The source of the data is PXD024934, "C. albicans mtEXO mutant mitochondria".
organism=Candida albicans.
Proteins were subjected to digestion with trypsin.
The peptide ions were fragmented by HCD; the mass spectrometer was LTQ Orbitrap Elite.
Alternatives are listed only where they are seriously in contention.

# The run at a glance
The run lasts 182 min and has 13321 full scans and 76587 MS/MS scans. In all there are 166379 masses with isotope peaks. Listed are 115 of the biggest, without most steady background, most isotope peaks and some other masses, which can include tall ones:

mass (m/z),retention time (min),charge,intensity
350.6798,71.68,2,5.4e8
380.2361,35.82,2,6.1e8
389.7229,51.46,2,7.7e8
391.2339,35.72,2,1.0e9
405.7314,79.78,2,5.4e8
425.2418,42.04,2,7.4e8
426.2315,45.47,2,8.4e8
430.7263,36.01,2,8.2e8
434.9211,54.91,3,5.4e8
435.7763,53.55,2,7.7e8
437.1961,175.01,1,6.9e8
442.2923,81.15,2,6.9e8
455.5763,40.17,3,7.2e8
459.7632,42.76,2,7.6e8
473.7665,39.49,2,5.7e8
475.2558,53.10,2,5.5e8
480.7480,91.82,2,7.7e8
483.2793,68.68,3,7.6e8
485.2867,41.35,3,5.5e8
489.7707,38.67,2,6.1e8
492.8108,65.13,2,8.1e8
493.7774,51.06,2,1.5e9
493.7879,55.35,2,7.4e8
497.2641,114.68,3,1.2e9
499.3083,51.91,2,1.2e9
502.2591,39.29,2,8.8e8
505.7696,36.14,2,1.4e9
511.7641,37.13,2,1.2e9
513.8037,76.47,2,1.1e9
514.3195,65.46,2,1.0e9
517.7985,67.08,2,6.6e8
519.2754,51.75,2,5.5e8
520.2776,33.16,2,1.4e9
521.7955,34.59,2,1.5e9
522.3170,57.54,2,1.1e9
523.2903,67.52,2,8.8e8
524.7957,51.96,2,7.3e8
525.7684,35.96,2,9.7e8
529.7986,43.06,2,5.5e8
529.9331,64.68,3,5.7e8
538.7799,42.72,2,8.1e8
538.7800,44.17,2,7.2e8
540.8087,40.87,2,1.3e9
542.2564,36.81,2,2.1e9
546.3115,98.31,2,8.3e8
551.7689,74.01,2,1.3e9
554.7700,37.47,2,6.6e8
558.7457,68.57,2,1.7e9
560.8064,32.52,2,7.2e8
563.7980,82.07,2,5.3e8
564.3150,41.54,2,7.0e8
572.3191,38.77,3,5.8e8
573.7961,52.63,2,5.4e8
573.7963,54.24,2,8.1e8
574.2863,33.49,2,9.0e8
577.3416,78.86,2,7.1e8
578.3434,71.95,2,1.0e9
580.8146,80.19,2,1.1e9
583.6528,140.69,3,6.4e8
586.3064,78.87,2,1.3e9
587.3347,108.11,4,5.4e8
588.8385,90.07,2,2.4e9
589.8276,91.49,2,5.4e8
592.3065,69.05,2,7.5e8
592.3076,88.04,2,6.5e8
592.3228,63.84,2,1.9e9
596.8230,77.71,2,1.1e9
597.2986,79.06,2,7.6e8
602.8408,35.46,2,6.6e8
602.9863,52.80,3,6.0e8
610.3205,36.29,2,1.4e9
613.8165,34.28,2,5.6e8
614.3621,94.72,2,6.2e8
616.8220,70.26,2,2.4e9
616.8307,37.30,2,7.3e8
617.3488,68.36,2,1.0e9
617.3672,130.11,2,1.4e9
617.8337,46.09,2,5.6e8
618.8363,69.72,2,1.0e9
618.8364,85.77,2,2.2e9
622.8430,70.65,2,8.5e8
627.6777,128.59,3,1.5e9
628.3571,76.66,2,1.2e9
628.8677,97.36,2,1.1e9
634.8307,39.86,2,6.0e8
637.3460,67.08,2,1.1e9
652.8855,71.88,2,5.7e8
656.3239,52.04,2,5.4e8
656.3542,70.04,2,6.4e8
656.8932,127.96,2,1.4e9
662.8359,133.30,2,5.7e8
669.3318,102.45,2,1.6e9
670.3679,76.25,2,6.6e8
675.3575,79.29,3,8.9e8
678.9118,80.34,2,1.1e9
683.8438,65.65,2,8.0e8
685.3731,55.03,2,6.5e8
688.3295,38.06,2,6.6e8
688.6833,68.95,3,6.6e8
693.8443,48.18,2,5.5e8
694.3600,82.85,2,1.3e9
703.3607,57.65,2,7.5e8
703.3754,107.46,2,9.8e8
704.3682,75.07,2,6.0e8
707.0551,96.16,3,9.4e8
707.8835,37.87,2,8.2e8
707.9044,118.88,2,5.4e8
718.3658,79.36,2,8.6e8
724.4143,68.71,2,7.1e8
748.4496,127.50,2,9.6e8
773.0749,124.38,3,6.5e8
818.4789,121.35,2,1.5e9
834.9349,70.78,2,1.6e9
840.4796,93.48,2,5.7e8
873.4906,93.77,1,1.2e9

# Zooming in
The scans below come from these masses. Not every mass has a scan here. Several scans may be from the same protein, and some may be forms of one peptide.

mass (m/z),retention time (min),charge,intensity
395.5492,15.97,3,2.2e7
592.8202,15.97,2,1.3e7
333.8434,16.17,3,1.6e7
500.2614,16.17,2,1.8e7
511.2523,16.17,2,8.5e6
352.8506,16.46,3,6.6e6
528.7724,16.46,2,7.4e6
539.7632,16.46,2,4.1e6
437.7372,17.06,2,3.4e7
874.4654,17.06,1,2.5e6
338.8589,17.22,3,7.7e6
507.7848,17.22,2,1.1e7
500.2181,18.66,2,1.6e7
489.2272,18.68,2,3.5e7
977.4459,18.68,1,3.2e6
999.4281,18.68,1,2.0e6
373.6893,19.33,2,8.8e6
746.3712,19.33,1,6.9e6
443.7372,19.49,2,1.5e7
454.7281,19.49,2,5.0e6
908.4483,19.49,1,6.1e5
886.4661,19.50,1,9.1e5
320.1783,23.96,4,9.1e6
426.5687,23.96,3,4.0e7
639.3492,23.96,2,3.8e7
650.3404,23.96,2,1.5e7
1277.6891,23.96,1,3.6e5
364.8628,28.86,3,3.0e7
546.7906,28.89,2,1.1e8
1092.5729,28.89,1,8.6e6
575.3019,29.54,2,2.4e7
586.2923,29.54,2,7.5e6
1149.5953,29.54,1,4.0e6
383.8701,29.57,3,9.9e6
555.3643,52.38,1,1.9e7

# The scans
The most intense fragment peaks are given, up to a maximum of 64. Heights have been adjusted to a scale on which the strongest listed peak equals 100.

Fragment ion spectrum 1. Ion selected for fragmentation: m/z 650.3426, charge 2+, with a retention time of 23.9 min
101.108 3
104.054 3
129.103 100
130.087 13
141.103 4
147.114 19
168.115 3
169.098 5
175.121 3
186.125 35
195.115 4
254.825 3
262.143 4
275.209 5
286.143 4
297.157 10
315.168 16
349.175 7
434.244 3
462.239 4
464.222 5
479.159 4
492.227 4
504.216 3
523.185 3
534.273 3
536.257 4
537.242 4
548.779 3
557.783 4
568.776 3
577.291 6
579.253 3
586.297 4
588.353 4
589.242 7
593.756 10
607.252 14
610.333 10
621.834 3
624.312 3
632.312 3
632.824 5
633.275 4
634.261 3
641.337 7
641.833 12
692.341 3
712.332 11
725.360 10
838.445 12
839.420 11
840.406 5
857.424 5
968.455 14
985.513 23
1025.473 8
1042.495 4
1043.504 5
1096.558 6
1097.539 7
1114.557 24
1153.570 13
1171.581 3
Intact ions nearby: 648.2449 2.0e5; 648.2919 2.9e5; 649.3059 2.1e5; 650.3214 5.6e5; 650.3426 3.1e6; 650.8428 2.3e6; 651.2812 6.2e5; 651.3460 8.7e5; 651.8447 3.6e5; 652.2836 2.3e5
Annotation: [(147.11, "y1"), (275.21, "y2"), (588.35, "y5"), (725.36, "y6"), (838.45, "y7"), (985.51, "y8"), (1114.56, "y9"), (557.78, "y9^2"), (621.83, "y10^2"), (186.13, "b2"), (315.17, "b3"), (462.24, "b4"), (712.33, "b6"), (1025.47, "b9"), (1153.57, "b10"), (577.29, "b10^2"), (129.10, "y1-H2O"), (130.09, "y1-NH3"), (1097.54, "y9-NH3"), (548.78, "y9-H2O^2"), (168.12, "b2-H2O"), (169.10, "b2-NH3"), (297.16, "b3-H2O"), (568.78, "b10-NH3^2"), (434.24, "a4"), (641.34, "parent-H2O^2"), (641.83, "parent-NH3^2"), (101.11, "K immonium")]
Peptide: GKEFIDQANKK with a sodium ion in place of a proton (+21.982 Da) (unlocalised)
Probability: 90%
Alternative assignments: -

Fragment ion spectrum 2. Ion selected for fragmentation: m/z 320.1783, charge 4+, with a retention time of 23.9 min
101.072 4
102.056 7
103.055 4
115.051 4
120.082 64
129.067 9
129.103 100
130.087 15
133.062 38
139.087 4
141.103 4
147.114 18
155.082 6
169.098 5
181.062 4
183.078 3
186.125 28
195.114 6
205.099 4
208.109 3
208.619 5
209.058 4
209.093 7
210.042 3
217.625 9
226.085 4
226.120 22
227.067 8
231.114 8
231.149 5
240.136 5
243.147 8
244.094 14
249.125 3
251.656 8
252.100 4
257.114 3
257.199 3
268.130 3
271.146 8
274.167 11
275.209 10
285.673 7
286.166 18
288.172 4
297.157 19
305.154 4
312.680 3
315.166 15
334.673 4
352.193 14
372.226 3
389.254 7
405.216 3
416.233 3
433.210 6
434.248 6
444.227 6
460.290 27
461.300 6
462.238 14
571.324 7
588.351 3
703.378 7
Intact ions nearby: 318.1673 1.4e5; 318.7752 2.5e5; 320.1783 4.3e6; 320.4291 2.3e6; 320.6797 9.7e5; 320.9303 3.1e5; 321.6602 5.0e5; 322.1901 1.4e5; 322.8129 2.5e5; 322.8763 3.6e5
Against scan 1, this peptide measures about 21.99 Da lighter. Shared peaks include that scan's b2, b3, b4, y1, y2 and y5. Moved by the same mass: that scan's y6 to 703.38.
Annotation: [(147.11, "y1"), (275.21, "y2"), (389.25, "y3"), (460.29, "y4"), (588.35, "y5"), (703.38, "y6"), (352.19, "y6^2"), (186.13, "b2"), (315.17, "b3"), (462.24, "b4"), (129.10, "y1-H2O"), (130.09, "y1-NH3"), (257.20, "y2-H2O"), (372.23, "y3-NH3"), (571.32, "y5-NH3"), (286.17, "y5-NH3^2"), (169.10, "b2-NH3"), (297.16, "b3-H2O"), (444.23, "b4-H2O"), (243.15, "int(NK)"), (244.09, "int(DQ)"), (405.22, "int(KEF)"), (101.07, "Q immonium"), (102.06, "E immonium"), (120.08, "F immonium")]
Peptide: GKEFIDQANKK
Probability: 99%
Alternative assignments: -

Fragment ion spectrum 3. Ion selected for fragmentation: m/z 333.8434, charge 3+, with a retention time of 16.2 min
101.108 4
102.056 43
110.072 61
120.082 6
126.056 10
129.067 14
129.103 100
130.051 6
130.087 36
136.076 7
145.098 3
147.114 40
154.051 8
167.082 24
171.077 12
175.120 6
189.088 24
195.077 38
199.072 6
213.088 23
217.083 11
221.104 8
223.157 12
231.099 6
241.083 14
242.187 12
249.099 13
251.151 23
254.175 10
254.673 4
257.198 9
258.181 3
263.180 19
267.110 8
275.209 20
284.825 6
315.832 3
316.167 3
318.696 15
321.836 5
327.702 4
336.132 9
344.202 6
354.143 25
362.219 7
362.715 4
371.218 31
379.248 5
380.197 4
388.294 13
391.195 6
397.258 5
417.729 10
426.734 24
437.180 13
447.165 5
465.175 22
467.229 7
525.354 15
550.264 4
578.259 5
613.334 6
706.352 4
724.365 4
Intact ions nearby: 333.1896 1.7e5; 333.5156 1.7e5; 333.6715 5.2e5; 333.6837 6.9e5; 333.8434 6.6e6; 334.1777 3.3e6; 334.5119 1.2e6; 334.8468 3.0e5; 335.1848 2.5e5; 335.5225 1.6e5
Annotation: [(147.11, "y1"), (275.21, "y2"), (388.29, "y3"), (525.35, "y4"), (263.18, "y4^2"), (327.70, "y5^2"), (371.22, "y6^2"), (129.10, "y1-H2O"), (130.09, "y1-NH3"), (257.20, "y2-H2O"), (258.18, "y2-NH3"), (318.70, "y5-H2O^2"), (426.73, "y7-H2O^2"), (241.08, "b2-H2O"), (102.06, "a1"), (231.10, "a2"), (336.13, "int(SEH-H2O)"), (354.14, "int(SEH)"), (379.25, "int(HLK)"), (380.20, "int(EHL)"), (467.23, "int(SEHL)"), (101.11, "K immonium"), (110.07, "H immonium")]
Peptide: EESEHLKK
Probability: 99%
Alternative assignments: -

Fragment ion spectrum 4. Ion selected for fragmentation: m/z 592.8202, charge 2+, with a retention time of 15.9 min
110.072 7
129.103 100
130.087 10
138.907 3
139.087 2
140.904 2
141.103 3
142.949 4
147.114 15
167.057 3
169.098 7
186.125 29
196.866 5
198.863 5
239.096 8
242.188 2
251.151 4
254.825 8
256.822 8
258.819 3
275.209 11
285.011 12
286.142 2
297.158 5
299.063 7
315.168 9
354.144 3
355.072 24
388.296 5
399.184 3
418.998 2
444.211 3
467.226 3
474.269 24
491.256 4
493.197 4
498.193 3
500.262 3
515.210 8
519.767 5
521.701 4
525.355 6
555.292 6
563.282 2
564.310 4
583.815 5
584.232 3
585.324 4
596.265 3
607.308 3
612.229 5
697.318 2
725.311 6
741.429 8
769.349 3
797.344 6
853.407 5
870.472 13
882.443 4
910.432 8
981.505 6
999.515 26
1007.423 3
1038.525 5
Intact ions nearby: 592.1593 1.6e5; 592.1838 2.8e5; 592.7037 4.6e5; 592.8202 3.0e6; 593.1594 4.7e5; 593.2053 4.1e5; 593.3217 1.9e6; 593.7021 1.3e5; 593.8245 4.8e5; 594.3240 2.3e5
Compared with scan 3, this peptide measures about 185.12 Da heavier. Recurring here: scan 3's y1, y2, y3 and y4.
Annotation: [(147.11, "y1"), (275.21, "y2"), (388.30, "y3"), (525.36, "y4"), (741.43, "y6"), (870.47, "y7"), (999.52, "y8"), (500.26, "y8^2"), (564.31, "y9^2"), (186.13, "b2"), (315.17, "b3"), (444.21, "b4"), (797.34, "b7"), (910.43, "b8"), (1038.53, "b9"), (519.77, "b9^2"), (129.10, "y1-H2O"), (130.09, "y1-NH3"), (981.51, "y8-H2O"), (491.26, "y8-H2O^2"), (169.10, "b2-NH3"), (297.16, "b3-H2O"), (769.35, "a7"), (882.44, "a8"), (583.82, "parent-H2O^2"), (242.19, "int(LK)"), (251.15, "int(HL)"), (354.14, "int(SEH)"), (467.23, "int(SEHL)"), (110.07, "H immonium")]
Peptide: GKEESEHLKK
Probability: 99%
Alternative assignments: -

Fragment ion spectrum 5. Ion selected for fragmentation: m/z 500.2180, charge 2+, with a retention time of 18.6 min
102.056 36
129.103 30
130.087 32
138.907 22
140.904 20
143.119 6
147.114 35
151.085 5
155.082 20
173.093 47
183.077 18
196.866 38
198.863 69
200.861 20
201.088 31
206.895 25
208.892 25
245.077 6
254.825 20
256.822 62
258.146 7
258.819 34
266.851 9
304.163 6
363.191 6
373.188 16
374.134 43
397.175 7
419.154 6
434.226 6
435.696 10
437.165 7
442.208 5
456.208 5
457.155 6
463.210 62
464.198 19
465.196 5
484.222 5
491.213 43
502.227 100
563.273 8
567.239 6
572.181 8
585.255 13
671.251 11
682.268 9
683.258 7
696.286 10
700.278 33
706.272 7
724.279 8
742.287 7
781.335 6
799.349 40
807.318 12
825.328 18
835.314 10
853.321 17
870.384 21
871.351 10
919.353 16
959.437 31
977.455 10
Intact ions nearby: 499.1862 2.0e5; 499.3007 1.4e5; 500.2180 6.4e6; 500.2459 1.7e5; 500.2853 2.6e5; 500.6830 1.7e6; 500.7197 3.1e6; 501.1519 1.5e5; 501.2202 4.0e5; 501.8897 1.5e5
Annotation: [(147.11, "y1"), (363.19, "y3"), (434.23, "y4"), (563.27, "y5"), (700.28, "y6"), (799.35, "y7"), (870.38, "y8"), (435.70, "y8^2"), (201.09, "b2"), (437.17, "b4"), (724.28, "b7"), (853.32, "b8"), (129.10, "y1-H2O"), (130.09, "y1-NH3"), (258.15, "y2-H2O"), (682.27, "y6-H2O"), (683.26, "y6-NH3"), (781.34, "y7-H2O"), (183.08, "b2-H2O"), (419.15, "b4-H2O"), (706.27, "b7-H2O"), (835.31, "b8-H2O"), (102.06, "a1"), (173.09, "a2"), (696.29, "a7"), (825.33, "a8"), (491.21, "parent-H2O^2")]
Peptide: EAVDEASEK and a sodium ion in place of a proton (+21.982 Da), position not fixed by the fragments
Probability: 90%
Alternative assignments: -

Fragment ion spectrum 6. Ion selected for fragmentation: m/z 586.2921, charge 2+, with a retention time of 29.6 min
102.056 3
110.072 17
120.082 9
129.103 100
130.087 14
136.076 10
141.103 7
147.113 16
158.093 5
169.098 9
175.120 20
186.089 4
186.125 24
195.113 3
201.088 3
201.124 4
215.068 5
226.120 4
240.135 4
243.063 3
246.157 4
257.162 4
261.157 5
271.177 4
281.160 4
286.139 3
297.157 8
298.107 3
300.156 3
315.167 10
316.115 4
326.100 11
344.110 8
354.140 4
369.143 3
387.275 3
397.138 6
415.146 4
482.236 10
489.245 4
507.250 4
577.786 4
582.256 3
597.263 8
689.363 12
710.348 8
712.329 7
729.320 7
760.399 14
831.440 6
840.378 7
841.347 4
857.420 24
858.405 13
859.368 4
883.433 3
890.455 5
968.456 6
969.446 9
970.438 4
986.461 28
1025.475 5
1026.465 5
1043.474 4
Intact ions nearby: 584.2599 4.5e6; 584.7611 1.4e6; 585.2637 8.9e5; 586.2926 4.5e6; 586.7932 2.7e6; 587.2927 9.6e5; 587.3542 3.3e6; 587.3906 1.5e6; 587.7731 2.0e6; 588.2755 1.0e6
Compared with scan 1, this peptide measures about 128.10 Da lighter. The peaks in common include scan 1's b2, b3, b6, b9 and y1. Shifted by that mass: that scan's y6 to 597.26 (y5 here), y7 to 710.35 (y6 here), y8 to 857.42 (y7 here), y9 to 986.46 (y8 here).
Annotation: [(147.11, "y1"), (261.16, "y2"), (597.26, "y5"), (710.35, "y6"), (857.42, "y7"), (986.46, "y8"), (186.13, "b2"), (315.17, "b3"), (712.33, "b6"), (1025.48, "b9"), (129.10, "y1-H2O"), (130.09, "y1-NH3"), (968.46, "y8-H2O"), (169.10, "b2-NH3"), (297.16, "b3-H2O"), (102.06, "E immonium"), (120.08, "F immonium")]
Peptide: GKEFIDQANK with a sodium ion in place of a proton (+21.982 Da) (unlocalised)
Probability: 90%
Alternative assignments: -

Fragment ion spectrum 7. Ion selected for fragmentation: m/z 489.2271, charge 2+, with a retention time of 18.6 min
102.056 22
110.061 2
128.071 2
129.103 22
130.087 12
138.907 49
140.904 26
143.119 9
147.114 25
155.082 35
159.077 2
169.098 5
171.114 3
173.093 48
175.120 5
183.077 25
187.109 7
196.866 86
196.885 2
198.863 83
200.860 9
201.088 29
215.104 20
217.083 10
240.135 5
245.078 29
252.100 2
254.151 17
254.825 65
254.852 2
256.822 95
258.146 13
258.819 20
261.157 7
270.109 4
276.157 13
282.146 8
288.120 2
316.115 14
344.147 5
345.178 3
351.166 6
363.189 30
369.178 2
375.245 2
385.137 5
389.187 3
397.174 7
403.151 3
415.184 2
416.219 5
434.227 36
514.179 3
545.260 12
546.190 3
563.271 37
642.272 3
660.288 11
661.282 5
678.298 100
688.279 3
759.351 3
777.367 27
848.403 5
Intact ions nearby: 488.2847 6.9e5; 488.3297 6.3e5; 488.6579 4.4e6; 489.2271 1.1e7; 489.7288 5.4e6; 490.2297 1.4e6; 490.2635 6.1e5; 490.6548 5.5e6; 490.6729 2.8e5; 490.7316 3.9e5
Relative to scan 5, the neutral mass is about 21.98 Da lighter. Recurring here: scan 5's b2, y1, y3, y4 and y5. Shifted by that mass: scan 5's b4 to 415.18, y6 to 678.30, y7 to 777.37, y8 to 848.40.
Annotation: [(147.11, "y1"), (276.16, "y2"), (363.19, "y3"), (434.23, "y4"), (563.27, "y5"), (678.30, "y6"), (777.37, "y7"), (389.19, "y7^2"), (848.40, "y8"), (201.09, "b2"), (415.18, "b4"), (129.10, "y1-H2O"), (130.09, "y1-NH3"), (258.15, "y2-H2O"), (345.18, "y3-H2O"), (416.22, "y4-H2O"), (545.26, "y5-H2O"), (660.29, "y6-H2O"), (759.35, "y7-H2O"), (183.08, "b2-H2O"), (282.15, "b3-H2O"), (397.17, "b4-H2O"), (102.06, "a1"), (173.09, "a2"), (143.12, "int(AV-CO)"), (159.08, "int(AS)"), (171.11, "int(AV)"), (187.11, "int(VD-CO)"), (215.10, "int(VD)"), (217.08, "int(SE)"), (245.08, "int(DE)"), (270.11, "int(EAS-H2O)"), (288.12, "int(EAS)"), (316.12, "int(DEA)"), (344.15, "int(VDE)"), (403.15, "int(DEAS)")]
Peptide: EAVDEASEK
Probability: 99%
Alternative assignments: -

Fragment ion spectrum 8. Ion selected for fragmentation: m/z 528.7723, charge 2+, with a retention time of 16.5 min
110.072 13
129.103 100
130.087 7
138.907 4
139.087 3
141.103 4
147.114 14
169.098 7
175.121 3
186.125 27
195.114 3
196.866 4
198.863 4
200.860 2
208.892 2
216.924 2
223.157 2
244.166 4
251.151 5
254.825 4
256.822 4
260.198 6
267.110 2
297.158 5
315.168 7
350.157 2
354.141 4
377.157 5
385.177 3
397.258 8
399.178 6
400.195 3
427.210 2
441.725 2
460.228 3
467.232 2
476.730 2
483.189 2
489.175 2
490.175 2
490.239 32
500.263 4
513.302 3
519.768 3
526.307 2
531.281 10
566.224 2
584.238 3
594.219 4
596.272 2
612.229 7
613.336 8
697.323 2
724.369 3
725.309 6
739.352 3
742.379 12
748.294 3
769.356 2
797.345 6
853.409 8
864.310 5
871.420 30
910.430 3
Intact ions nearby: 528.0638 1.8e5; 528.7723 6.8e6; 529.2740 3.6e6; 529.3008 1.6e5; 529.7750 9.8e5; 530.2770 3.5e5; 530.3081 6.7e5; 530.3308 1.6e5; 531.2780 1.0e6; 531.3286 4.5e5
Compared with scan 4, this peptide measures about 128.10 Da lighter. Shared peaks include scan 4's b2, b3, b7, b8 and y1. Moved by the same mass: scan 4's y3 to 260.20 (y2 here), y4 to 397.26 (y3 here), y6 to 613.34 (y5 here), y7 to 742.38 (y6 here), y8 to 871.42 (y7 here).
Annotation: [(147.11, "y1"), (260.20, "y2"), (397.26, "y3"), (526.31, "y4"), (613.34, "y5"), (742.38, "y6"), (871.42, "y7"), (500.26, "y8^2"), (186.13, "b2"), (315.17, "b3"), (797.35, "b7"), (399.18, "b7^2"), (910.43, "b8"), (129.10, "y1-H2O"), (130.09, "y1-NH3"), (724.37, "y6-H2O"), (853.41, "y7-H2O"), (427.21, "y7-H2O^2"), (169.10, "b2-NH3"), (297.16, "b3-H2O"), (769.36, "a7"), (519.77, "parent-H2O^2"), (223.16, "int(HL-CO)"), (251.15, "int(HL)"), (267.11, "int(EH)"), (354.14, "int(SEH)"), (483.19, "int(ESEH)"), (110.07, "H immonium")]
Peptide: GKEESEHLK
Probability: 99%
Alternative assignments: -

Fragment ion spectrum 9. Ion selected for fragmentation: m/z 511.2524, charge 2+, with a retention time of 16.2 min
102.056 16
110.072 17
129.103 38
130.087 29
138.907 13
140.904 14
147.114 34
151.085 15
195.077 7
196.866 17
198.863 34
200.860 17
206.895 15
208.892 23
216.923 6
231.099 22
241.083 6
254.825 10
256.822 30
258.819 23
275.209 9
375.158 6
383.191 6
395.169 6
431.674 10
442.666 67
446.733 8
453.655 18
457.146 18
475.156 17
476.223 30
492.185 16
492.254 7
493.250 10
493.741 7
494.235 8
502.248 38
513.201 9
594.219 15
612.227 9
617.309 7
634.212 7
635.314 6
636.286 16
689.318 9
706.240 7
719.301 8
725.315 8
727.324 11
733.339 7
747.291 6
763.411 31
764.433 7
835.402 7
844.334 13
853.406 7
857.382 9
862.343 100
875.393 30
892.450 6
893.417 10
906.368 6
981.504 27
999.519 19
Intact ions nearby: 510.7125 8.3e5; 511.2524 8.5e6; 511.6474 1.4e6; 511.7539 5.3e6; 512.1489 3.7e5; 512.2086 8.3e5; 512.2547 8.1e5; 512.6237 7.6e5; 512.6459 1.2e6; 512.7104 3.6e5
Relative to scan 4, this peptide measures about 163.14 Da lighter. Recurring here: scan 4's y1 and y2. Shifted by that mass: that scan's b7 to 634.21 (b5 here), b8 to 747.29 (b6 here), b9 to 875.39 (b7 here).
Annotation: [(147.11, "y1"), (275.21, "y2"), (763.41, "y6"), (892.45, "y7"), (446.73, "y7^2"), (634.21, "b5"), (747.29, "b6"), (875.39, "b7"), (129.10, "y1-H2O"), (130.09, "y1-NH3"), (241.08, "b2-H2O"), (857.38, "b7-H2O"), (102.06, "a1"), (231.10, "a2"), (719.30, "a6"), (502.25, "parent-H2O^2"), (110.07, "H immonium")]
Peptide: EESEHLKK with a sodium ion in place of a proton (+21.982 Da) (unlocalised)
Probability: 90%
Alternative assignments: -

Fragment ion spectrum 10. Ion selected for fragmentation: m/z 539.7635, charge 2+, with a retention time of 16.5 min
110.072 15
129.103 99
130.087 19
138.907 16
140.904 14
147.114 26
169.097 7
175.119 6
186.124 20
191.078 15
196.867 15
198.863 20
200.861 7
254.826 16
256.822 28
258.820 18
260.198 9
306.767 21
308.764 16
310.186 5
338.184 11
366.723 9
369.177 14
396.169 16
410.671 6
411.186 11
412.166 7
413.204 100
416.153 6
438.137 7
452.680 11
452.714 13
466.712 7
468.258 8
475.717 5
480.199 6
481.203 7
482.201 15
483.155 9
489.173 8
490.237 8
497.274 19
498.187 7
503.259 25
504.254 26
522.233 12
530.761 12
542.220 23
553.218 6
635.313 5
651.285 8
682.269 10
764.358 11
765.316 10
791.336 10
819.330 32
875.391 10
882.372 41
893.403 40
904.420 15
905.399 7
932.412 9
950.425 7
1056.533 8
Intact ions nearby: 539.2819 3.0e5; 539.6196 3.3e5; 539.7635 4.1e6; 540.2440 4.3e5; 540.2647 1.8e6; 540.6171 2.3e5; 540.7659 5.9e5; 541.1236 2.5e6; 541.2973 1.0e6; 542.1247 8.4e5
Relative to scan 8, this peptide measures about 21.98 Da heavier. Shared peaks include scan 8's b2, y1 and y2. Shifted by that mass: that scan's b7 to 819.33, b8 to 932.41, y6 to 764.36, y7 to 893.40.
Annotation: [(147.11, "y1"), (260.20, "y2"), (764.36, "y6"), (893.40, "y7"), (186.12, "b2"), (682.27, "b6"), (819.33, "b7"), (932.41, "b8"), (466.71, "b8^2"), (129.10, "y1-H2O"), (130.09, "y1-NH3"), (875.39, "y7-H2O"), (169.10, "b2-NH3"), (791.34, "a7"), (904.42, "a8"), (530.76, "parent-H2O^2"), (110.07, "H immonium")]
Peptide: GKEESEHLK + a sodium ion in place of a proton (+21.982 Da) (site open)
Probability: 90%
Alternative assignments: -

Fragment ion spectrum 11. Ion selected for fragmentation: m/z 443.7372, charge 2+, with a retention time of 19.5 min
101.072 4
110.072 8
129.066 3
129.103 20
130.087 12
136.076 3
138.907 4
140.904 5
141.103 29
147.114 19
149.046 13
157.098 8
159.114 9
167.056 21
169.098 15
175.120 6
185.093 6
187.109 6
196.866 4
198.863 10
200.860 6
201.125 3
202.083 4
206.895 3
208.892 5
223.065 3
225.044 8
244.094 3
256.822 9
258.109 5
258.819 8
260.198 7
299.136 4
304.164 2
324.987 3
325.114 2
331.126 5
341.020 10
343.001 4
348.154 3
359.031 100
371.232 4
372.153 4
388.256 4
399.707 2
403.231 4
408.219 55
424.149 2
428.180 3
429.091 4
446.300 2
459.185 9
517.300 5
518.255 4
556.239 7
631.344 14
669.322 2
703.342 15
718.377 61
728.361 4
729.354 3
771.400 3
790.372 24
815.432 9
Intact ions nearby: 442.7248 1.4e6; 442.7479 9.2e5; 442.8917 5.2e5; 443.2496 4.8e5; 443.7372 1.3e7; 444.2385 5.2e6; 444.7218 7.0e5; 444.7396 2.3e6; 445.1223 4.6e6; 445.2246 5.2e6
Annotation: [(147.11, "y1"), (260.20, "y2"), (388.26, "y3"), (517.30, "y4"), (631.34, "y5"), (718.38, "y6"), (815.43, "y7"), (408.22, "y7^2"), (169.10, "b2"), (129.10, "y1-H2O"), (130.09, "y1-NH3"), (371.23, "y3-NH3"), (399.71, "y7-NH3^2"), (141.10, "a2"), (299.14, "int(PSN)"), (331.13, "int(SNE)"), (372.15, "int(NEQ)"), (428.18, "int(PSNE)"), (459.19, "int(SNEQ)"), (556.24, "int(PSNEQ)"), (669.32, "int(PSNEQI)"), (101.07, "Q immonium")]
Peptide: APSNEQIK
Probability: 99%
Alternative assignments: -

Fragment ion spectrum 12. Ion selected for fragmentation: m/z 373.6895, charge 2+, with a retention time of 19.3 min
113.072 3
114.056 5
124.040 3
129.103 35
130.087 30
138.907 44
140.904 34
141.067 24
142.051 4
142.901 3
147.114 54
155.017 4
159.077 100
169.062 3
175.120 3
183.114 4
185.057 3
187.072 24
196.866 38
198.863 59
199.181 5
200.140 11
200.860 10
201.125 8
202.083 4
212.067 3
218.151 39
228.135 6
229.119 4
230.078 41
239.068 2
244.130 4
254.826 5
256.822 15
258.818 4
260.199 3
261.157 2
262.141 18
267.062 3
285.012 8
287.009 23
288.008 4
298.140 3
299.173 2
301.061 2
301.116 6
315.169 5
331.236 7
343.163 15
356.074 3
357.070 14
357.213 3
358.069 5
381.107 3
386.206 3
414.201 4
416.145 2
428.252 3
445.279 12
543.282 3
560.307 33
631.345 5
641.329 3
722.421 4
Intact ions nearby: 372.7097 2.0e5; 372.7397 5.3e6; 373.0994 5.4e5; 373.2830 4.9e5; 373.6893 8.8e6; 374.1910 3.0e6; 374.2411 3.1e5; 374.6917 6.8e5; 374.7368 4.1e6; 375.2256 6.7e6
Annotation: [(147.11, "y1"), (218.15, "y2"), (331.24, "y3"), (445.28, "y4"), (560.31, "y5"), (631.35, "y6"), (187.07, "b2"), (416.15, "b4"), (129.10, "y1-H2O"), (130.09, "y1-NH3"), (200.14, "y2-H2O"), (201.13, "y2-NH3"), (428.25, "y4-NH3"), (543.28, "y5-NH3"), (169.06, "b2-H2O"), (159.08, "a2"), (299.17, "int(NIA)"), (301.12, "int(ADN)"), (343.16, "int(DNI)"), (414.20, "int(ADNI)")]
Peptide: DADNIAK
Probability: 98%
Alternative assignments: -

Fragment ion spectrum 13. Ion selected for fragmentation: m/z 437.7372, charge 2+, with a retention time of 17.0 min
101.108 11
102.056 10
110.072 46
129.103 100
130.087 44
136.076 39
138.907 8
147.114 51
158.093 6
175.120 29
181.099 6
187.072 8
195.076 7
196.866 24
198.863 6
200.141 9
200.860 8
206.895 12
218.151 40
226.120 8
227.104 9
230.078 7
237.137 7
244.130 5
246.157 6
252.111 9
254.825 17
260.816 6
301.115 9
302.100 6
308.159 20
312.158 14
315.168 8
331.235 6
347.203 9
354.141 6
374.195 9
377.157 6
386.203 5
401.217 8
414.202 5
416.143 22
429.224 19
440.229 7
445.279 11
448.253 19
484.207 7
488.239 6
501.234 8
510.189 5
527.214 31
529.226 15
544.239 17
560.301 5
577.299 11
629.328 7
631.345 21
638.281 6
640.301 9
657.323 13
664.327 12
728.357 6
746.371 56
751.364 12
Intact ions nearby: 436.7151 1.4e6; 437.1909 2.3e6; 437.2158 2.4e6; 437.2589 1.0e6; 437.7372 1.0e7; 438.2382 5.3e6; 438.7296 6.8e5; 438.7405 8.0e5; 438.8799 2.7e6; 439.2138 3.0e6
Compared with scan 12, the neutral mass is about 128.10 Da heavier. The peaks in common include that scan's y1, y2, y3, y4, y5 and y6. Moved by the same mass: scan 12's b2 to 315.17 (b3 here), b4 to 544.24 (b5 here).
Annotation: [(147.11, "y1"), (218.15, "y2"), (331.24, "y3"), (445.28, "y4"), (560.30, "y5"), (631.35, "y6"), (746.37, "y7"), (244.13, "b2"), (315.17, "b3"), (544.24, "b5"), (657.32, "b6"), (728.36, "b7"), (129.10, "y1-H2O"), (130.09, "y1-NH3"), (200.14, "y2-H2O"), (226.12, "b2-H2O"), (227.10, "b2-NH3"), (527.21, "b5-NH3"), (640.30, "b6-NH3"), (101.11, "a1"), (629.33, "a6"), (429.22, "parent-NH3^2"), (301.12, "int(ADN)"), (302.10, "int(DAD)"), (414.20, "int(ADNI)"), (416.14, "int(DADN)")]
Peptide: KDADNIAK
Probability: 99%
Alternative assignments: -

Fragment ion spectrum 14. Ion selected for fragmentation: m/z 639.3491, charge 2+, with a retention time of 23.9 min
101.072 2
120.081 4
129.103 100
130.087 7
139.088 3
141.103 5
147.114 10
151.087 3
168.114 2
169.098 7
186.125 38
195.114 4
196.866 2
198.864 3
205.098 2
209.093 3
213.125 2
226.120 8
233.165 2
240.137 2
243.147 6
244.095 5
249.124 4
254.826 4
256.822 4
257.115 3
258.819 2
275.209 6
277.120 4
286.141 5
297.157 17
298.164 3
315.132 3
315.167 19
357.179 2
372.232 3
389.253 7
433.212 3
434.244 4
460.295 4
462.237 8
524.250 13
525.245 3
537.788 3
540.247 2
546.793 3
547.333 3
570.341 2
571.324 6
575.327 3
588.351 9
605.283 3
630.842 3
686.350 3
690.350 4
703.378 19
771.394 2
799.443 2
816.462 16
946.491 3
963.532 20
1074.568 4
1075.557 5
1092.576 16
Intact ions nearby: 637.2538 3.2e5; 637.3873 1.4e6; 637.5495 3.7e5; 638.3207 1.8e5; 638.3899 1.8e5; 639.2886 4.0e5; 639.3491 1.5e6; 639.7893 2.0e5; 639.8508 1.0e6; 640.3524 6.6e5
The same neutral mass as scan 2, in a different charge state and at about the same time. The peaks in common include that scan's b3, b4, y1, y2, y3, y4, y5 and y6.
Annotation: [(147.11, "y1"), (275.21, "y2"), (389.25, "y3"), (460.30, "y4"), (588.35, "y5"), (703.38, "y6"), (816.46, "y7"), (963.53, "y8"), (1092.58, "y9"), (546.79, "y9^2"), (186.13, "b2"), (315.17, "b3"), (462.24, "b4"), (575.33, "b5"), (690.35, "b6"), (129.10, "y1-H2O"), (130.09, "y1-NH3"), (571.32, "y5-NH3"), (686.35, "y6-NH3"), (799.44, "y7-NH3"), (1074.57, "y9-H2O"), (1075.56, "y9-NH3"), (537.79, "y9-H2O^2"), (168.11, "b2-H2O"), (169.10, "b2-NH3"), (297.16, "b3-H2O"), (434.24, "a4"), (630.84, "parent-NH3^2"), (243.15, "int(NK)"), (244.10, "int(DQ)"), (249.12, "int(EF-CO)"), (277.12, "int(EF)"), (315.13, "int(DQA)"), (357.18, "int(IDQ)"), (101.07, "Q immonium"), (120.08, "F immonium")]
Peptide: GKEFIDQANKK
Probability: 99%
Alternative assignments: -

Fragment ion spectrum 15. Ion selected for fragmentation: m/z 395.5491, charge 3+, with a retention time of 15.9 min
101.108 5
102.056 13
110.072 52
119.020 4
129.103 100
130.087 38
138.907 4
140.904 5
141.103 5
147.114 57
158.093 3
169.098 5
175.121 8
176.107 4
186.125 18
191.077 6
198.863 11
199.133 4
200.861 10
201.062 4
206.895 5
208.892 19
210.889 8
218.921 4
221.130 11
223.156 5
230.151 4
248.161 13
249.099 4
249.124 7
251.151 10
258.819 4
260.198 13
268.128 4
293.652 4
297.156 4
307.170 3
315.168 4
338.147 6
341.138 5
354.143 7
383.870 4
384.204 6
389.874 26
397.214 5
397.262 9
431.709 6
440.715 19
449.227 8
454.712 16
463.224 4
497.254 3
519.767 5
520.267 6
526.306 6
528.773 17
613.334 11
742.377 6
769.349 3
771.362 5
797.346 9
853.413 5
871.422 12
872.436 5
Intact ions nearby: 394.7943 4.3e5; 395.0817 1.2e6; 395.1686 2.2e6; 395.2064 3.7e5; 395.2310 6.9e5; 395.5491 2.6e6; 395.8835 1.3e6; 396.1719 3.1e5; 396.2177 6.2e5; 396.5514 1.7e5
Against scan 8, this peptide measures about 128.10 Da heavier. Recurring here: that scan's y1, y2, y3, y4, y5, y6 and y7. Moved by the same mass, divided by the ion's charge: that scan's b7^2 to 463.22 (b8^2 here).
Annotation: [(147.11, "y1"), (260.20, "y2"), (397.26, "y3"), (199.13, "y3^2"), (526.31, "y4"), (613.33, "y5"), (307.17, "y5^2"), (742.38, "y6"), (871.42, "y7"), (528.77, "y9^2"), (186.13, "b2"), (463.22, "b8^2"), (519.77, "b9^2"), (129.10, "y1-H2O"), (130.09, "y1-NH3"), (853.41, "y7-H2O"), (169.10, "b2-NH3"), (771.36, "b7-NH3"), (454.71, "b8-NH3^2"), (101.11, "a1"), (389.87, "parent-NH3^3"), (223.16, "int(HL-CO)"), (251.15, "int(HL)"), (297.16, "int(GKE-H2O)"), (315.17, "int(GKE)"), (354.14, "int(SEH)"), (102.06, "E immonium"), (110.07, "H immonium"), (520.27, "b9^2+i")]
Peptide: KGKEESEHLK
Probability: 99%
Alternative assignments: -

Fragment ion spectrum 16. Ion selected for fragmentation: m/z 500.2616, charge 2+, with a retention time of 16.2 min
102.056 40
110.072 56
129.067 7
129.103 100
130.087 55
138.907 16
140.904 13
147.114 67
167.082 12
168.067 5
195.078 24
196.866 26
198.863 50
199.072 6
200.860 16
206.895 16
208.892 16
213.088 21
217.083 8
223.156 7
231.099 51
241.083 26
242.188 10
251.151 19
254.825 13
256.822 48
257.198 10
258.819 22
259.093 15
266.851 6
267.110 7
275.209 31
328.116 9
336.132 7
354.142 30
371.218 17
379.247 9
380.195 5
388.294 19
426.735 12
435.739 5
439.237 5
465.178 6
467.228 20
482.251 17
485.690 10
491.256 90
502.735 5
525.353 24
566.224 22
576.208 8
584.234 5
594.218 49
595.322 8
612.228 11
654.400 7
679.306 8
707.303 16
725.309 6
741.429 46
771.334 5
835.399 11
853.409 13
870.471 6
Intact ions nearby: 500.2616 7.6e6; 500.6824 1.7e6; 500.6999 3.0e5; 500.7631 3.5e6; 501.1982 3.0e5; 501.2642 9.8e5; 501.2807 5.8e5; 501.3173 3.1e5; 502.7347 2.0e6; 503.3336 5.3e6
Same neutral mass as scan 3, at another charge and at about the same time. The peaks in common include scan 3's y1, y2, y3, y4 and y6^2.
Annotation: [(147.11, "y1"), (275.21, "y2"), (388.29, "y3"), (525.35, "y4"), (654.40, "y5"), (741.43, "y6"), (371.22, "y6^2"), (870.47, "y7"), (435.74, "y7^2"), (259.09, "b2"), (612.23, "b5"), (725.31, "b6"), (853.41, "b7"), (129.10, "y1-H2O"), (130.09, "y1-NH3"), (257.20, "y2-H2O"), (426.74, "y7-H2O^2"), (241.08, "b2-H2O"), (328.12, "b3-H2O"), (594.22, "b5-H2O"), (707.30, "b6-H2O"), (835.40, "b7-H2O"), (102.06, "a1"), (231.10, "a2"), (584.23, "a5"), (491.26, "parent-H2O^2"), (199.07, "int(ES-H2O)"), (217.08, "int(ES)"), (223.16, "int(HL-CO)"), (242.19, "int(LK)"), (251.15, "int(HL)"), (267.11, "int(EH)"), (336.13, "int(SEH-H2O)"), (354.14, "int(SEH)"), (379.25, "int(HLK)"), (380.20, "int(EHL)"), (467.23, "int(SEHL)"), (110.07, "H immonium")]
Peptide: EESEHLKK
Probability: 99%
Alternative assignments: -

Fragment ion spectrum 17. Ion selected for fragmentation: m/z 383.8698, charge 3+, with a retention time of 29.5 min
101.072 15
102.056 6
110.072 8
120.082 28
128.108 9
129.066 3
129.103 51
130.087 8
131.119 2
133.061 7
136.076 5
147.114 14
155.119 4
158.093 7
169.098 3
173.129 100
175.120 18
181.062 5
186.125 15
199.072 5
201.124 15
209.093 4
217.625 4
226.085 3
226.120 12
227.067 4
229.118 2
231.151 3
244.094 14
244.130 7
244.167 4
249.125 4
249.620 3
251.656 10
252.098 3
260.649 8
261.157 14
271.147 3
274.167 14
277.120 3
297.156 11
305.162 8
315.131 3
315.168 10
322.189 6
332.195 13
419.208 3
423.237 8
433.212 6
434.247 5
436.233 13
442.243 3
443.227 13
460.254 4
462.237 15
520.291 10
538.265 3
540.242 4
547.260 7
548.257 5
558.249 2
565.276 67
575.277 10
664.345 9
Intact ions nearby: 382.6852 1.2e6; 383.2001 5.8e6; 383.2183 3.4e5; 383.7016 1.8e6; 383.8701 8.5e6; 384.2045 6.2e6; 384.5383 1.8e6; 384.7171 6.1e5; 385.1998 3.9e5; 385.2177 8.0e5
Relative to scan 6, this peptide measures about 21.98 Da lighter. Shared peaks include that scan's b2, b3, y1 and y2. Moved by the same mass: that scan's y5 to 575.28.
Annotation: [(147.11, "y1"), (261.16, "y2"), (332.20, "y3"), (460.25, "y4"), (575.28, "y5"), (186.13, "b2"), (315.17, "b3"), (462.24, "b4"), (129.10, "y1-H2O"), (130.09, "y1-NH3"), (244.13, "y2-NH3"), (442.24, "y4-H2O"), (443.23, "y4-NH3"), (169.10, "b2-NH3"), (297.16, "b3-H2O"), (315.13, "int(DQA)"), (101.07, "Q immonium"), (102.06, "E immonium"), (120.08, "F immonium")]
Peptide: GKEFIDQANK
Probability: 99%
Alternative assignments: -

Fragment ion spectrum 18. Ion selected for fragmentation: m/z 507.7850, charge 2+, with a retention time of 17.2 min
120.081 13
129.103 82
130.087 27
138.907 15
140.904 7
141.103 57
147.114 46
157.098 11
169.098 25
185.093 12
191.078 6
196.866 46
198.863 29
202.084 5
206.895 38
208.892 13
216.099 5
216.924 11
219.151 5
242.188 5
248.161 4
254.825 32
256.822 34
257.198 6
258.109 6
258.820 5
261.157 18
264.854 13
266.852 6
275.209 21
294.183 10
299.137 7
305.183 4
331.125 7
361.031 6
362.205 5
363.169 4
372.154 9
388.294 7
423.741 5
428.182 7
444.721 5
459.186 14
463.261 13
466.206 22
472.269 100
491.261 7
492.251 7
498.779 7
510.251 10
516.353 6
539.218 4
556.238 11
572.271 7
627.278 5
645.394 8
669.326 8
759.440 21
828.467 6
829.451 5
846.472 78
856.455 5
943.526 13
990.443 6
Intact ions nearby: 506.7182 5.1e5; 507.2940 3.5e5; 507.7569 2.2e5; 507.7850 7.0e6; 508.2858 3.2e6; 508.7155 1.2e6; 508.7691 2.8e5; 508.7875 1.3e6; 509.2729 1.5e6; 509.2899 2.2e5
Compared with scan 11, the neutral mass is about 128.10 Da heavier. Shared peaks include scan 11's b2 and y1. Shifted by that mass: scan 11's y2 to 388.29 (y3 here), y3 to 516.35 (y4 here), y4 to 645.39 (y5 here), y5 to 759.44 (y6 here), y6 to 846.47 (y7 here).
Annotation: [(147.11, "y1"), (275.21, "y2"), (388.29, "y3"), (516.35, "y4"), (645.39, "y5"), (759.44, "y6"), (846.47, "y7"), (423.74, "y7^2"), (943.53, "y8"), (472.27, "y8^2"), (169.10, "b2"), (627.28, "b6"), (129.10, "y1-H2O"), (130.09, "y1-NH3"), (257.20, "y2-H2O"), (828.47, "y7-H2O"), (829.45, "y7-NH3"), (463.26, "y8-H2O^2"), (141.10, "a2"), (498.78, "parent-H2O^2"), (157.10, "int(PS-CO)"), (185.09, "int(PS)"), (202.08, "int(SN)"), (242.19, "int(IK)"), (258.11, "int(EQ)"), (299.14, "int(PSN)"), (331.13, "int(SNE)"), (372.15, "int(NEQ)"), (428.18, "int(PSNE)"), (459.19, "int(SNEQ)"), (556.24, "int(PSNEQ)"), (669.33, "int(PSNEQI)")]
Peptide: APSNEQIKK
Probability: 99%
Alternative assignments: -

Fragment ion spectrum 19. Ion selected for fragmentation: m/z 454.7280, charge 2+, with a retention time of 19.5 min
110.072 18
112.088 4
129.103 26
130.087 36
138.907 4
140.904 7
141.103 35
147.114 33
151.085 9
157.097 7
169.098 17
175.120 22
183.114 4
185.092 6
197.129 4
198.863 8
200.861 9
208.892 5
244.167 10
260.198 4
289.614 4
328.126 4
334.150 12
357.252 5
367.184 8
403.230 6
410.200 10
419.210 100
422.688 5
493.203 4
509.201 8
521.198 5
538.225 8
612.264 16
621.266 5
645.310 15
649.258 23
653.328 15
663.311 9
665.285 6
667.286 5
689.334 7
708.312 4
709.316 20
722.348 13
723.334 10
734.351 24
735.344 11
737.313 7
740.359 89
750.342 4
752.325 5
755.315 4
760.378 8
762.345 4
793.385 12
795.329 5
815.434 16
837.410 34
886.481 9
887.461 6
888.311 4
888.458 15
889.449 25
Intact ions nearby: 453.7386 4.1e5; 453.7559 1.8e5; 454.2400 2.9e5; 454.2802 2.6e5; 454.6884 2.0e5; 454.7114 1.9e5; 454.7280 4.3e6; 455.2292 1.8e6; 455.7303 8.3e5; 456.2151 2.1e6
Compared with scan 11, this peptide measures about 21.98 Da heavier. Shared peaks include scan 11's b2, y1 and y2. Shifted by that mass, divided by the ion's charge: that scan's y5 to 653.33, y6 to 740.36, y7 to 837.41, y7^2 to 419.21.
Annotation: [(147.11, "y1"), (260.20, "y2"), (653.33, "y5"), (740.36, "y6"), (837.41, "y7"), (419.21, "y7^2"), (169.10, "b2"), (521.20, "b5"), (649.26, "b6"), (762.35, "b7"), (129.10, "y1-H2O"), (130.09, "y1-NH3"), (722.35, "y6-H2O"), (723.33, "y6-NH3"), (410.20, "y7-H2O^2"), (151.09, "b2-H2O"), (141.10, "a2"), (493.20, "a5"), (621.27, "a6"), (734.35, "a7"), (157.10, "int(PS-CO)"), (185.09, "int(PS)")]
Peptide: APSNEQIK plus a sodium ion in place of a proton (+21.982 Da), site not determined
Probability: 90%
Alternative assignments: -

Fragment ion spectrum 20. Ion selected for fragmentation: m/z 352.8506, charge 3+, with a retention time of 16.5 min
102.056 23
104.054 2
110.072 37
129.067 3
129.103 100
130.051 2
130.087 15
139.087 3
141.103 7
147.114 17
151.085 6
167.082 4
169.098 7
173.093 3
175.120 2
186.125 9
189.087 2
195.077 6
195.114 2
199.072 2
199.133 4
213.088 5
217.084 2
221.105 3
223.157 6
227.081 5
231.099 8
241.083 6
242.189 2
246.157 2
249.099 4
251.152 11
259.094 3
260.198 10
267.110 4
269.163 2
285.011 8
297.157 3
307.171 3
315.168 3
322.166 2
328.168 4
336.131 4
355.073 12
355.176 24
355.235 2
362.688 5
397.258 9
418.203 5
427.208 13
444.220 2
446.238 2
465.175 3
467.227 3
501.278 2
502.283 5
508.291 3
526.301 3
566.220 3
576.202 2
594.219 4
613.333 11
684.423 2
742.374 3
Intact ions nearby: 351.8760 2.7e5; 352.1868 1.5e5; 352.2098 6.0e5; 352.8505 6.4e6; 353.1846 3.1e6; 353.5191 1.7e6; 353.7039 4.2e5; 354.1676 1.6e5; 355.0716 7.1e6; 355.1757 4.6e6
Same neutral mass as scan 8, in a different charge state and at about the same time. Shared peaks include scan 8's b2, b3, y1, y2, y3, y4, y5 and y6.
Annotation: [(147.11, "y1"), (260.20, "y2"), (397.26, "y3"), (199.13, "y3^2"), (526.30, "y4"), (613.33, "y5"), (307.17, "y5^2"), (742.37, "y6"), (186.13, "b2"), (315.17, "b3"), (129.10, "y1-H2O"), (130.09, "y1-NH3"), (242.19, "y2-H2O"), (508.29, "y4-H2O"), (362.69, "y6-H2O^2"), (427.21, "y7-H2O^2"), (169.10, "b2-NH3"), (297.16, "b3-H2O"), (467.23, "int(SEHL)"), (102.06, "E immonium"), (110.07, "H immonium")]
Peptide: GKEESEHLK
Probability: 99%
Alternative assignments: -

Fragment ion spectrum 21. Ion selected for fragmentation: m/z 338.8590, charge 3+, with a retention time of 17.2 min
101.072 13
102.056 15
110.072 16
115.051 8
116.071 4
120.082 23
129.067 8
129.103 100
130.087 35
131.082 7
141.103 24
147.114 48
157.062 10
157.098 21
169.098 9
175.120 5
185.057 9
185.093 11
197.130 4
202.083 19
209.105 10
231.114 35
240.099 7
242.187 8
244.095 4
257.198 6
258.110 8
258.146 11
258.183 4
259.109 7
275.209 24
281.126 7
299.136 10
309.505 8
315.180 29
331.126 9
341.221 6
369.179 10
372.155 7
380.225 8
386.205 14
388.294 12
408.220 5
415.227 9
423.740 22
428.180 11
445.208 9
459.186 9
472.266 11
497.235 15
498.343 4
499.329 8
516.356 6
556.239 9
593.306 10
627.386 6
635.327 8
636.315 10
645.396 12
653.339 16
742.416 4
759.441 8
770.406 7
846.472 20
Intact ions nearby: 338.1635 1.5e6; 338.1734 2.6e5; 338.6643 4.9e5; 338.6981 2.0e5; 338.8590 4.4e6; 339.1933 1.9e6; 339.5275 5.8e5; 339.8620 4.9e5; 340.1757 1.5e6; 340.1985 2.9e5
The same neutral mass as scan 18, at another charge and at about the same time. Recurring here: scan 18's y2, y3, y4, y5, y6, y7, y7^2 and y8^2.
Annotation: [(147.11, "y1"), (275.21, "y2"), (388.29, "y3"), (516.36, "y4"), (645.40, "y5"), (759.44, "y6"), (380.23, "y6^2"), (846.47, "y7"), (423.74, "y7^2"), (472.27, "y8^2"), (315.18, "y8^3"), (169.10, "b2"), (129.10, "y1-H2O"), (130.09, "y1-NH3"), (257.20, "y2-H2O"), (258.18, "y2-NH3"), (498.34, "y4-H2O"), (499.33, "y4-NH3"), (627.39, "y5-H2O"), (742.42, "y6-NH3"), (415.23, "y7-NH3^2"), (141.10, "a2"), (281.13, "int(PSN-H2O)"), (299.14, "int(PSN)"), (331.13, "int(SNE)"), (372.16, "int(NEQ)"), (428.18, "int(PSNE)"), (459.19, "int(SNEQ)"), (556.24, "int(PSNEQ)"), (101.07, "Q immonium"), (102.06, "E immonium")]
Peptide: APSNEQIKK
Probability: 99%
Alternative assignments: -

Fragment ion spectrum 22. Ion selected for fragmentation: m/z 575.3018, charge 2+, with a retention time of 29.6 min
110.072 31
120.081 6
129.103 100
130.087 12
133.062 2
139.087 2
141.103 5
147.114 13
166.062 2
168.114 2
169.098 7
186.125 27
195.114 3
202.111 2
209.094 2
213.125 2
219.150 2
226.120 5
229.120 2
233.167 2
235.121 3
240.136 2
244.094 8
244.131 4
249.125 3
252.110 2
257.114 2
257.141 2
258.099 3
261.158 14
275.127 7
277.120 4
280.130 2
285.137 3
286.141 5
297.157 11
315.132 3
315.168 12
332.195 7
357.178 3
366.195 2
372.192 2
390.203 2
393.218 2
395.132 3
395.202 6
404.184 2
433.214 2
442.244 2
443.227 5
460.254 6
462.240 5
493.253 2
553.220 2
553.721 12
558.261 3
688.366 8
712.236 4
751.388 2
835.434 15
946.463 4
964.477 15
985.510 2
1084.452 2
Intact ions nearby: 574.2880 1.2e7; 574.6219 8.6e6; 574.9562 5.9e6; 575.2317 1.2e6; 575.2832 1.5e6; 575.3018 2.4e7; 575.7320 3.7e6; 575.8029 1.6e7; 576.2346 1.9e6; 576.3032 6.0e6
Same neutral mass as scan 17, at another charge and at about the same time. Recurring here: that scan's b2, b3, b4, y1, y2, y3 and y4.
Annotation: [(147.11, "y1"), (261.16, "y2"), (332.20, "y3"), (460.25, "y4"), (688.37, "y6"), (835.43, "y7"), (964.48, "y8"), (186.13, "b2"), (315.17, "b3"), (462.24, "b4"), (129.10, "y1-H2O"), (130.09, "y1-NH3"), (244.13, "y2-NH3"), (442.24, "y4-H2O"), (443.23, "y4-NH3"), (558.26, "y5-NH3"), (946.46, "y8-H2O"), (168.11, "b2-H2O"), (169.10, "b2-NH3"), (297.16, "b3-H2O"), (229.12, "int(ID)"), (244.09, "int(DQ)"), (249.13, "int(EF-CO)"), (277.12, "int(EF)"), (315.13, "int(DQA)"), (357.18, "int(IDQ)"), (372.19, "int(EFI-H2O)"), (390.20, "int(EFI)"), (120.08, "F immonium")]
Peptide: GKEFIDQANK
Probability: 99%
Alternative assignments: -

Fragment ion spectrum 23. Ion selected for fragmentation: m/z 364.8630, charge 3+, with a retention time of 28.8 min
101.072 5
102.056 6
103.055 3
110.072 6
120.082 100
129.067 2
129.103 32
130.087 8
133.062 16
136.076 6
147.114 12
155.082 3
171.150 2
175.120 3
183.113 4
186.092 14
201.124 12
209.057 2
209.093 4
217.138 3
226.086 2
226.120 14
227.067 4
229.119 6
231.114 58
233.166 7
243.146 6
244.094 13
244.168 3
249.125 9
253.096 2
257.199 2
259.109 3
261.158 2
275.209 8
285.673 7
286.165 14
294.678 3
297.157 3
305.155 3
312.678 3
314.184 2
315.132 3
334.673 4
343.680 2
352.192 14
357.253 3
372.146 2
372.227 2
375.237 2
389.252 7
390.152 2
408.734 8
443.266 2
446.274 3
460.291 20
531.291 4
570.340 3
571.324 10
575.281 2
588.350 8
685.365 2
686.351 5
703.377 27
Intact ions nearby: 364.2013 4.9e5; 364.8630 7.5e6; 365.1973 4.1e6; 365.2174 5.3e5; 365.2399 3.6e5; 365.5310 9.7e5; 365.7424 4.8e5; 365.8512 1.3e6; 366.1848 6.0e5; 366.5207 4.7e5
Relative to scan 14, this peptide measures about 185.12 Da lighter. The peaks in common include that scan's y1, y2, y3, y4, y5 and y6.
Annotation: [(147.11, "y1"), (275.21, "y2"), (389.25, "y3"), (460.29, "y4"), (588.35, "y5"), (294.68, "y5^2"), (703.38, "y6"), (352.19, "y6^2"), (408.73, "y7^2"), (129.10, "y1-H2O"), (130.09, "y1-NH3"), (257.20, "y2-H2O"), (372.23, "y3-NH3"), (443.27, "y4-NH3"), (571.32, "y5-NH3"), (286.17, "y5-NH3^2"), (685.37, "y6-H2O"), (686.35, "y6-NH3"), (343.68, "y6-NH3^2"), (259.11, "b2-H2O"), (102.06, "a1"), (249.13, "a2"), (201.12, "int(ID-CO)"), (229.12, "int(ID)"), (233.17, "int(FI-CO)"), (243.15, "int(NK)"), (244.09, "int(DQ)"), (261.16, "int(FI)"), (314.18, "int(ANK)"), (315.13, "int(DQA)"), (101.07, "Q immonium"), (120.08, "F immonium")]
Peptide: EFIDQANKK
Probability: 99%
Alternative assignments: -

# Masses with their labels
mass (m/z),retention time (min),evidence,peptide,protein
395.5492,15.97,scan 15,KGKEESEHLK,Mitochondrial outer membrane protein OM14 C-terminal domain-containing protein (Q5A8Z9)
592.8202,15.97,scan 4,GKEESEHLKK,Mitochondrial outer membrane protein OM14 C-terminal domain-containing protein (Q5A8Z9)
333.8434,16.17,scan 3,EESEHLKK,Mitochondrial outer membrane protein OM14 C-terminal domain-containing protein (Q5A8Z9)
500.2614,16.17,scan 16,EESEHLKK,Mitochondrial outer membrane protein OM14 C-terminal domain-containing protein (Q5A8Z9)
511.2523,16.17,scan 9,"EESEHLKK and a sodium ion in place of a proton (+21.982 Da), position not fixed by the fragments",Mitochondrial outer membrane protein OM14 C-terminal domain-containing protein (Q5A8Z9)
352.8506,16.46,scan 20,GKEESEHLK,Mitochondrial outer membrane protein OM14 C-terminal domain-containing protein (Q5A8Z9)
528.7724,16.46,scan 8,GKEESEHLK,Mitochondrial outer membrane protein OM14 C-terminal domain-containing protein (Q5A8Z9)
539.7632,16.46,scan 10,GKEESEHLK + a sodium ion in place of a proton (+21.982 Da) (site open),Mitochondrial outer membrane protein OM14 C-terminal domain-containing protein (Q5A8Z9)
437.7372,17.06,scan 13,KDADNIAK,Mitochondrial outer membrane protein OM14 C-terminal domain-containing protein (Q5A8Z9)
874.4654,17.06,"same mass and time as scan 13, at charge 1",KDADNIAK,Mitochondrial outer membrane protein OM14 C-terminal domain-containing protein (Q5A8Z9)
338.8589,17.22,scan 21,APSNEQIKK,Mitochondrial outer membrane protein OM14 C-terminal domain-containing protein (Q5A8Z9)
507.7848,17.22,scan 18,APSNEQIKK,Mitochondrial outer membrane protein OM14 C-terminal domain-containing protein (Q5A8Z9)
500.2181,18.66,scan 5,EAVDEASEK with a sodium ion in place of a proton (+21.982 Da) (unlocalised),Mitochondrial outer membrane protein OM14 C-terminal domain-containing protein (Q5A8Z9)
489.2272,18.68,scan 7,EAVDEASEK,Mitochondrial outer membrane protein OM14 C-terminal domain-containing protein (Q5A8Z9)
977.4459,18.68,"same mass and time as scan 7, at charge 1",EAVDEASEK,Mitochondrial outer membrane protein OM14 C-terminal domain-containing protein (Q5A8Z9)
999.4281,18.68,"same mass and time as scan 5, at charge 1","EAVDEASEK, carrying a sodium ion in place of a proton (+21.982 Da) at an undetermined site",Mitochondrial outer membrane protein OM14 C-terminal domain-containing protein (Q5A8Z9)
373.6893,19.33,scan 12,DADNIAK,Mitochondrial outer membrane protein OM14 C-terminal domain-containing protein (Q5A8Z9)
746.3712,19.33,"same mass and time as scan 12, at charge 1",DADNIAK,Mitochondrial outer membrane protein OM14 C-terminal domain-containing protein (Q5A8Z9)
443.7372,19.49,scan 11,APSNEQIK,Mitochondrial outer membrane protein OM14 C-terminal domain-containing protein (Q5A8Z9)
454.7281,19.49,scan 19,"APSNEQIK and a sodium ion in place of a proton (+21.982 Da), position not fixed by the fragments",Mitochondrial outer membrane protein OM14 C-terminal domain-containing protein (Q5A8Z9)
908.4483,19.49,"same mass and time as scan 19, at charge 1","APSNEQIK plus a sodium ion in place of a proton (+21.982 Da), site not determined",Mitochondrial outer membrane protein OM14 C-terminal domain-containing protein (Q5A8Z9)
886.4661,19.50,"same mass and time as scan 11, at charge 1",APSNEQIK,Mitochondrial outer membrane protein OM14 C-terminal domain-containing protein (Q5A8Z9)
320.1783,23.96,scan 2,GKEFIDQANKK,Mitochondrial outer membrane protein OM14 C-terminal domain-containing protein (Q5A8Z9)
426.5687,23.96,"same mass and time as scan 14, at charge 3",GKEFIDQANKK,Mitochondrial outer membrane protein OM14 C-terminal domain-containing protein (Q5A8Z9)
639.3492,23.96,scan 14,GKEFIDQANKK,Mitochondrial outer membrane protein OM14 C-terminal domain-containing protein (Q5A8Z9)
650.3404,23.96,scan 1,"GKEFIDQANKK and a sodium ion in place of a proton (+21.982 Da), position not fixed by the fragments",Mitochondrial outer membrane protein OM14 C-terminal domain-containing protein (Q5A8Z9)
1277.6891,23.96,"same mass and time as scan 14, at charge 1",GKEFIDQANKK,Mitochondrial outer membrane protein OM14 C-terminal domain-containing protein (Q5A8Z9)
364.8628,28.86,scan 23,EFIDQANKK,Mitochondrial outer membrane protein OM14 C-terminal domain-containing protein (Q5A8Z9)
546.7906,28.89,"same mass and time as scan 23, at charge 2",EFIDQANKK,Mitochondrial outer membrane protein OM14 C-terminal domain-containing protein (Q5A8Z9)
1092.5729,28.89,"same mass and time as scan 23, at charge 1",EFIDQANKK,Mitochondrial outer membrane protein OM14 C-terminal domain-containing protein (Q5A8Z9)
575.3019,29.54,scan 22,GKEFIDQANK,Mitochondrial outer membrane protein OM14 C-terminal domain-containing protein (Q5A8Z9)
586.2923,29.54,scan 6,GKEFIDQANK with a sodium ion in place of a proton (+21.982 Da) (unlocalised),Mitochondrial outer membrane protein OM14 C-terminal domain-containing protein (Q5A8Z9)
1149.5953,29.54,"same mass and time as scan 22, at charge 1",GKEFIDQANK,Mitochondrial outer membrane protein OM14 C-terminal domain-containing protein (Q5A8Z9)
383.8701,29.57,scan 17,GKEFIDQANK,Mitochondrial outer membrane protein OM14 C-terminal domain-containing protein (Q5A8Z9)
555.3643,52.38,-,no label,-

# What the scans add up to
- Scans 1, 2, 3, 4, 5, 6, 7, 8, 9, 10, 11, 12, 13, 14, 15, 16, 17, 18, 19, 20, 21, 22 and 23: 12 peptides of Mitochondrial outer membrane protein OM14 C-terminal domain-containing protein (CAALFM_C101490WA, Q5A8Z9). These scans cover residues 5-13, 17-35 and 39-58 of its 200 residues.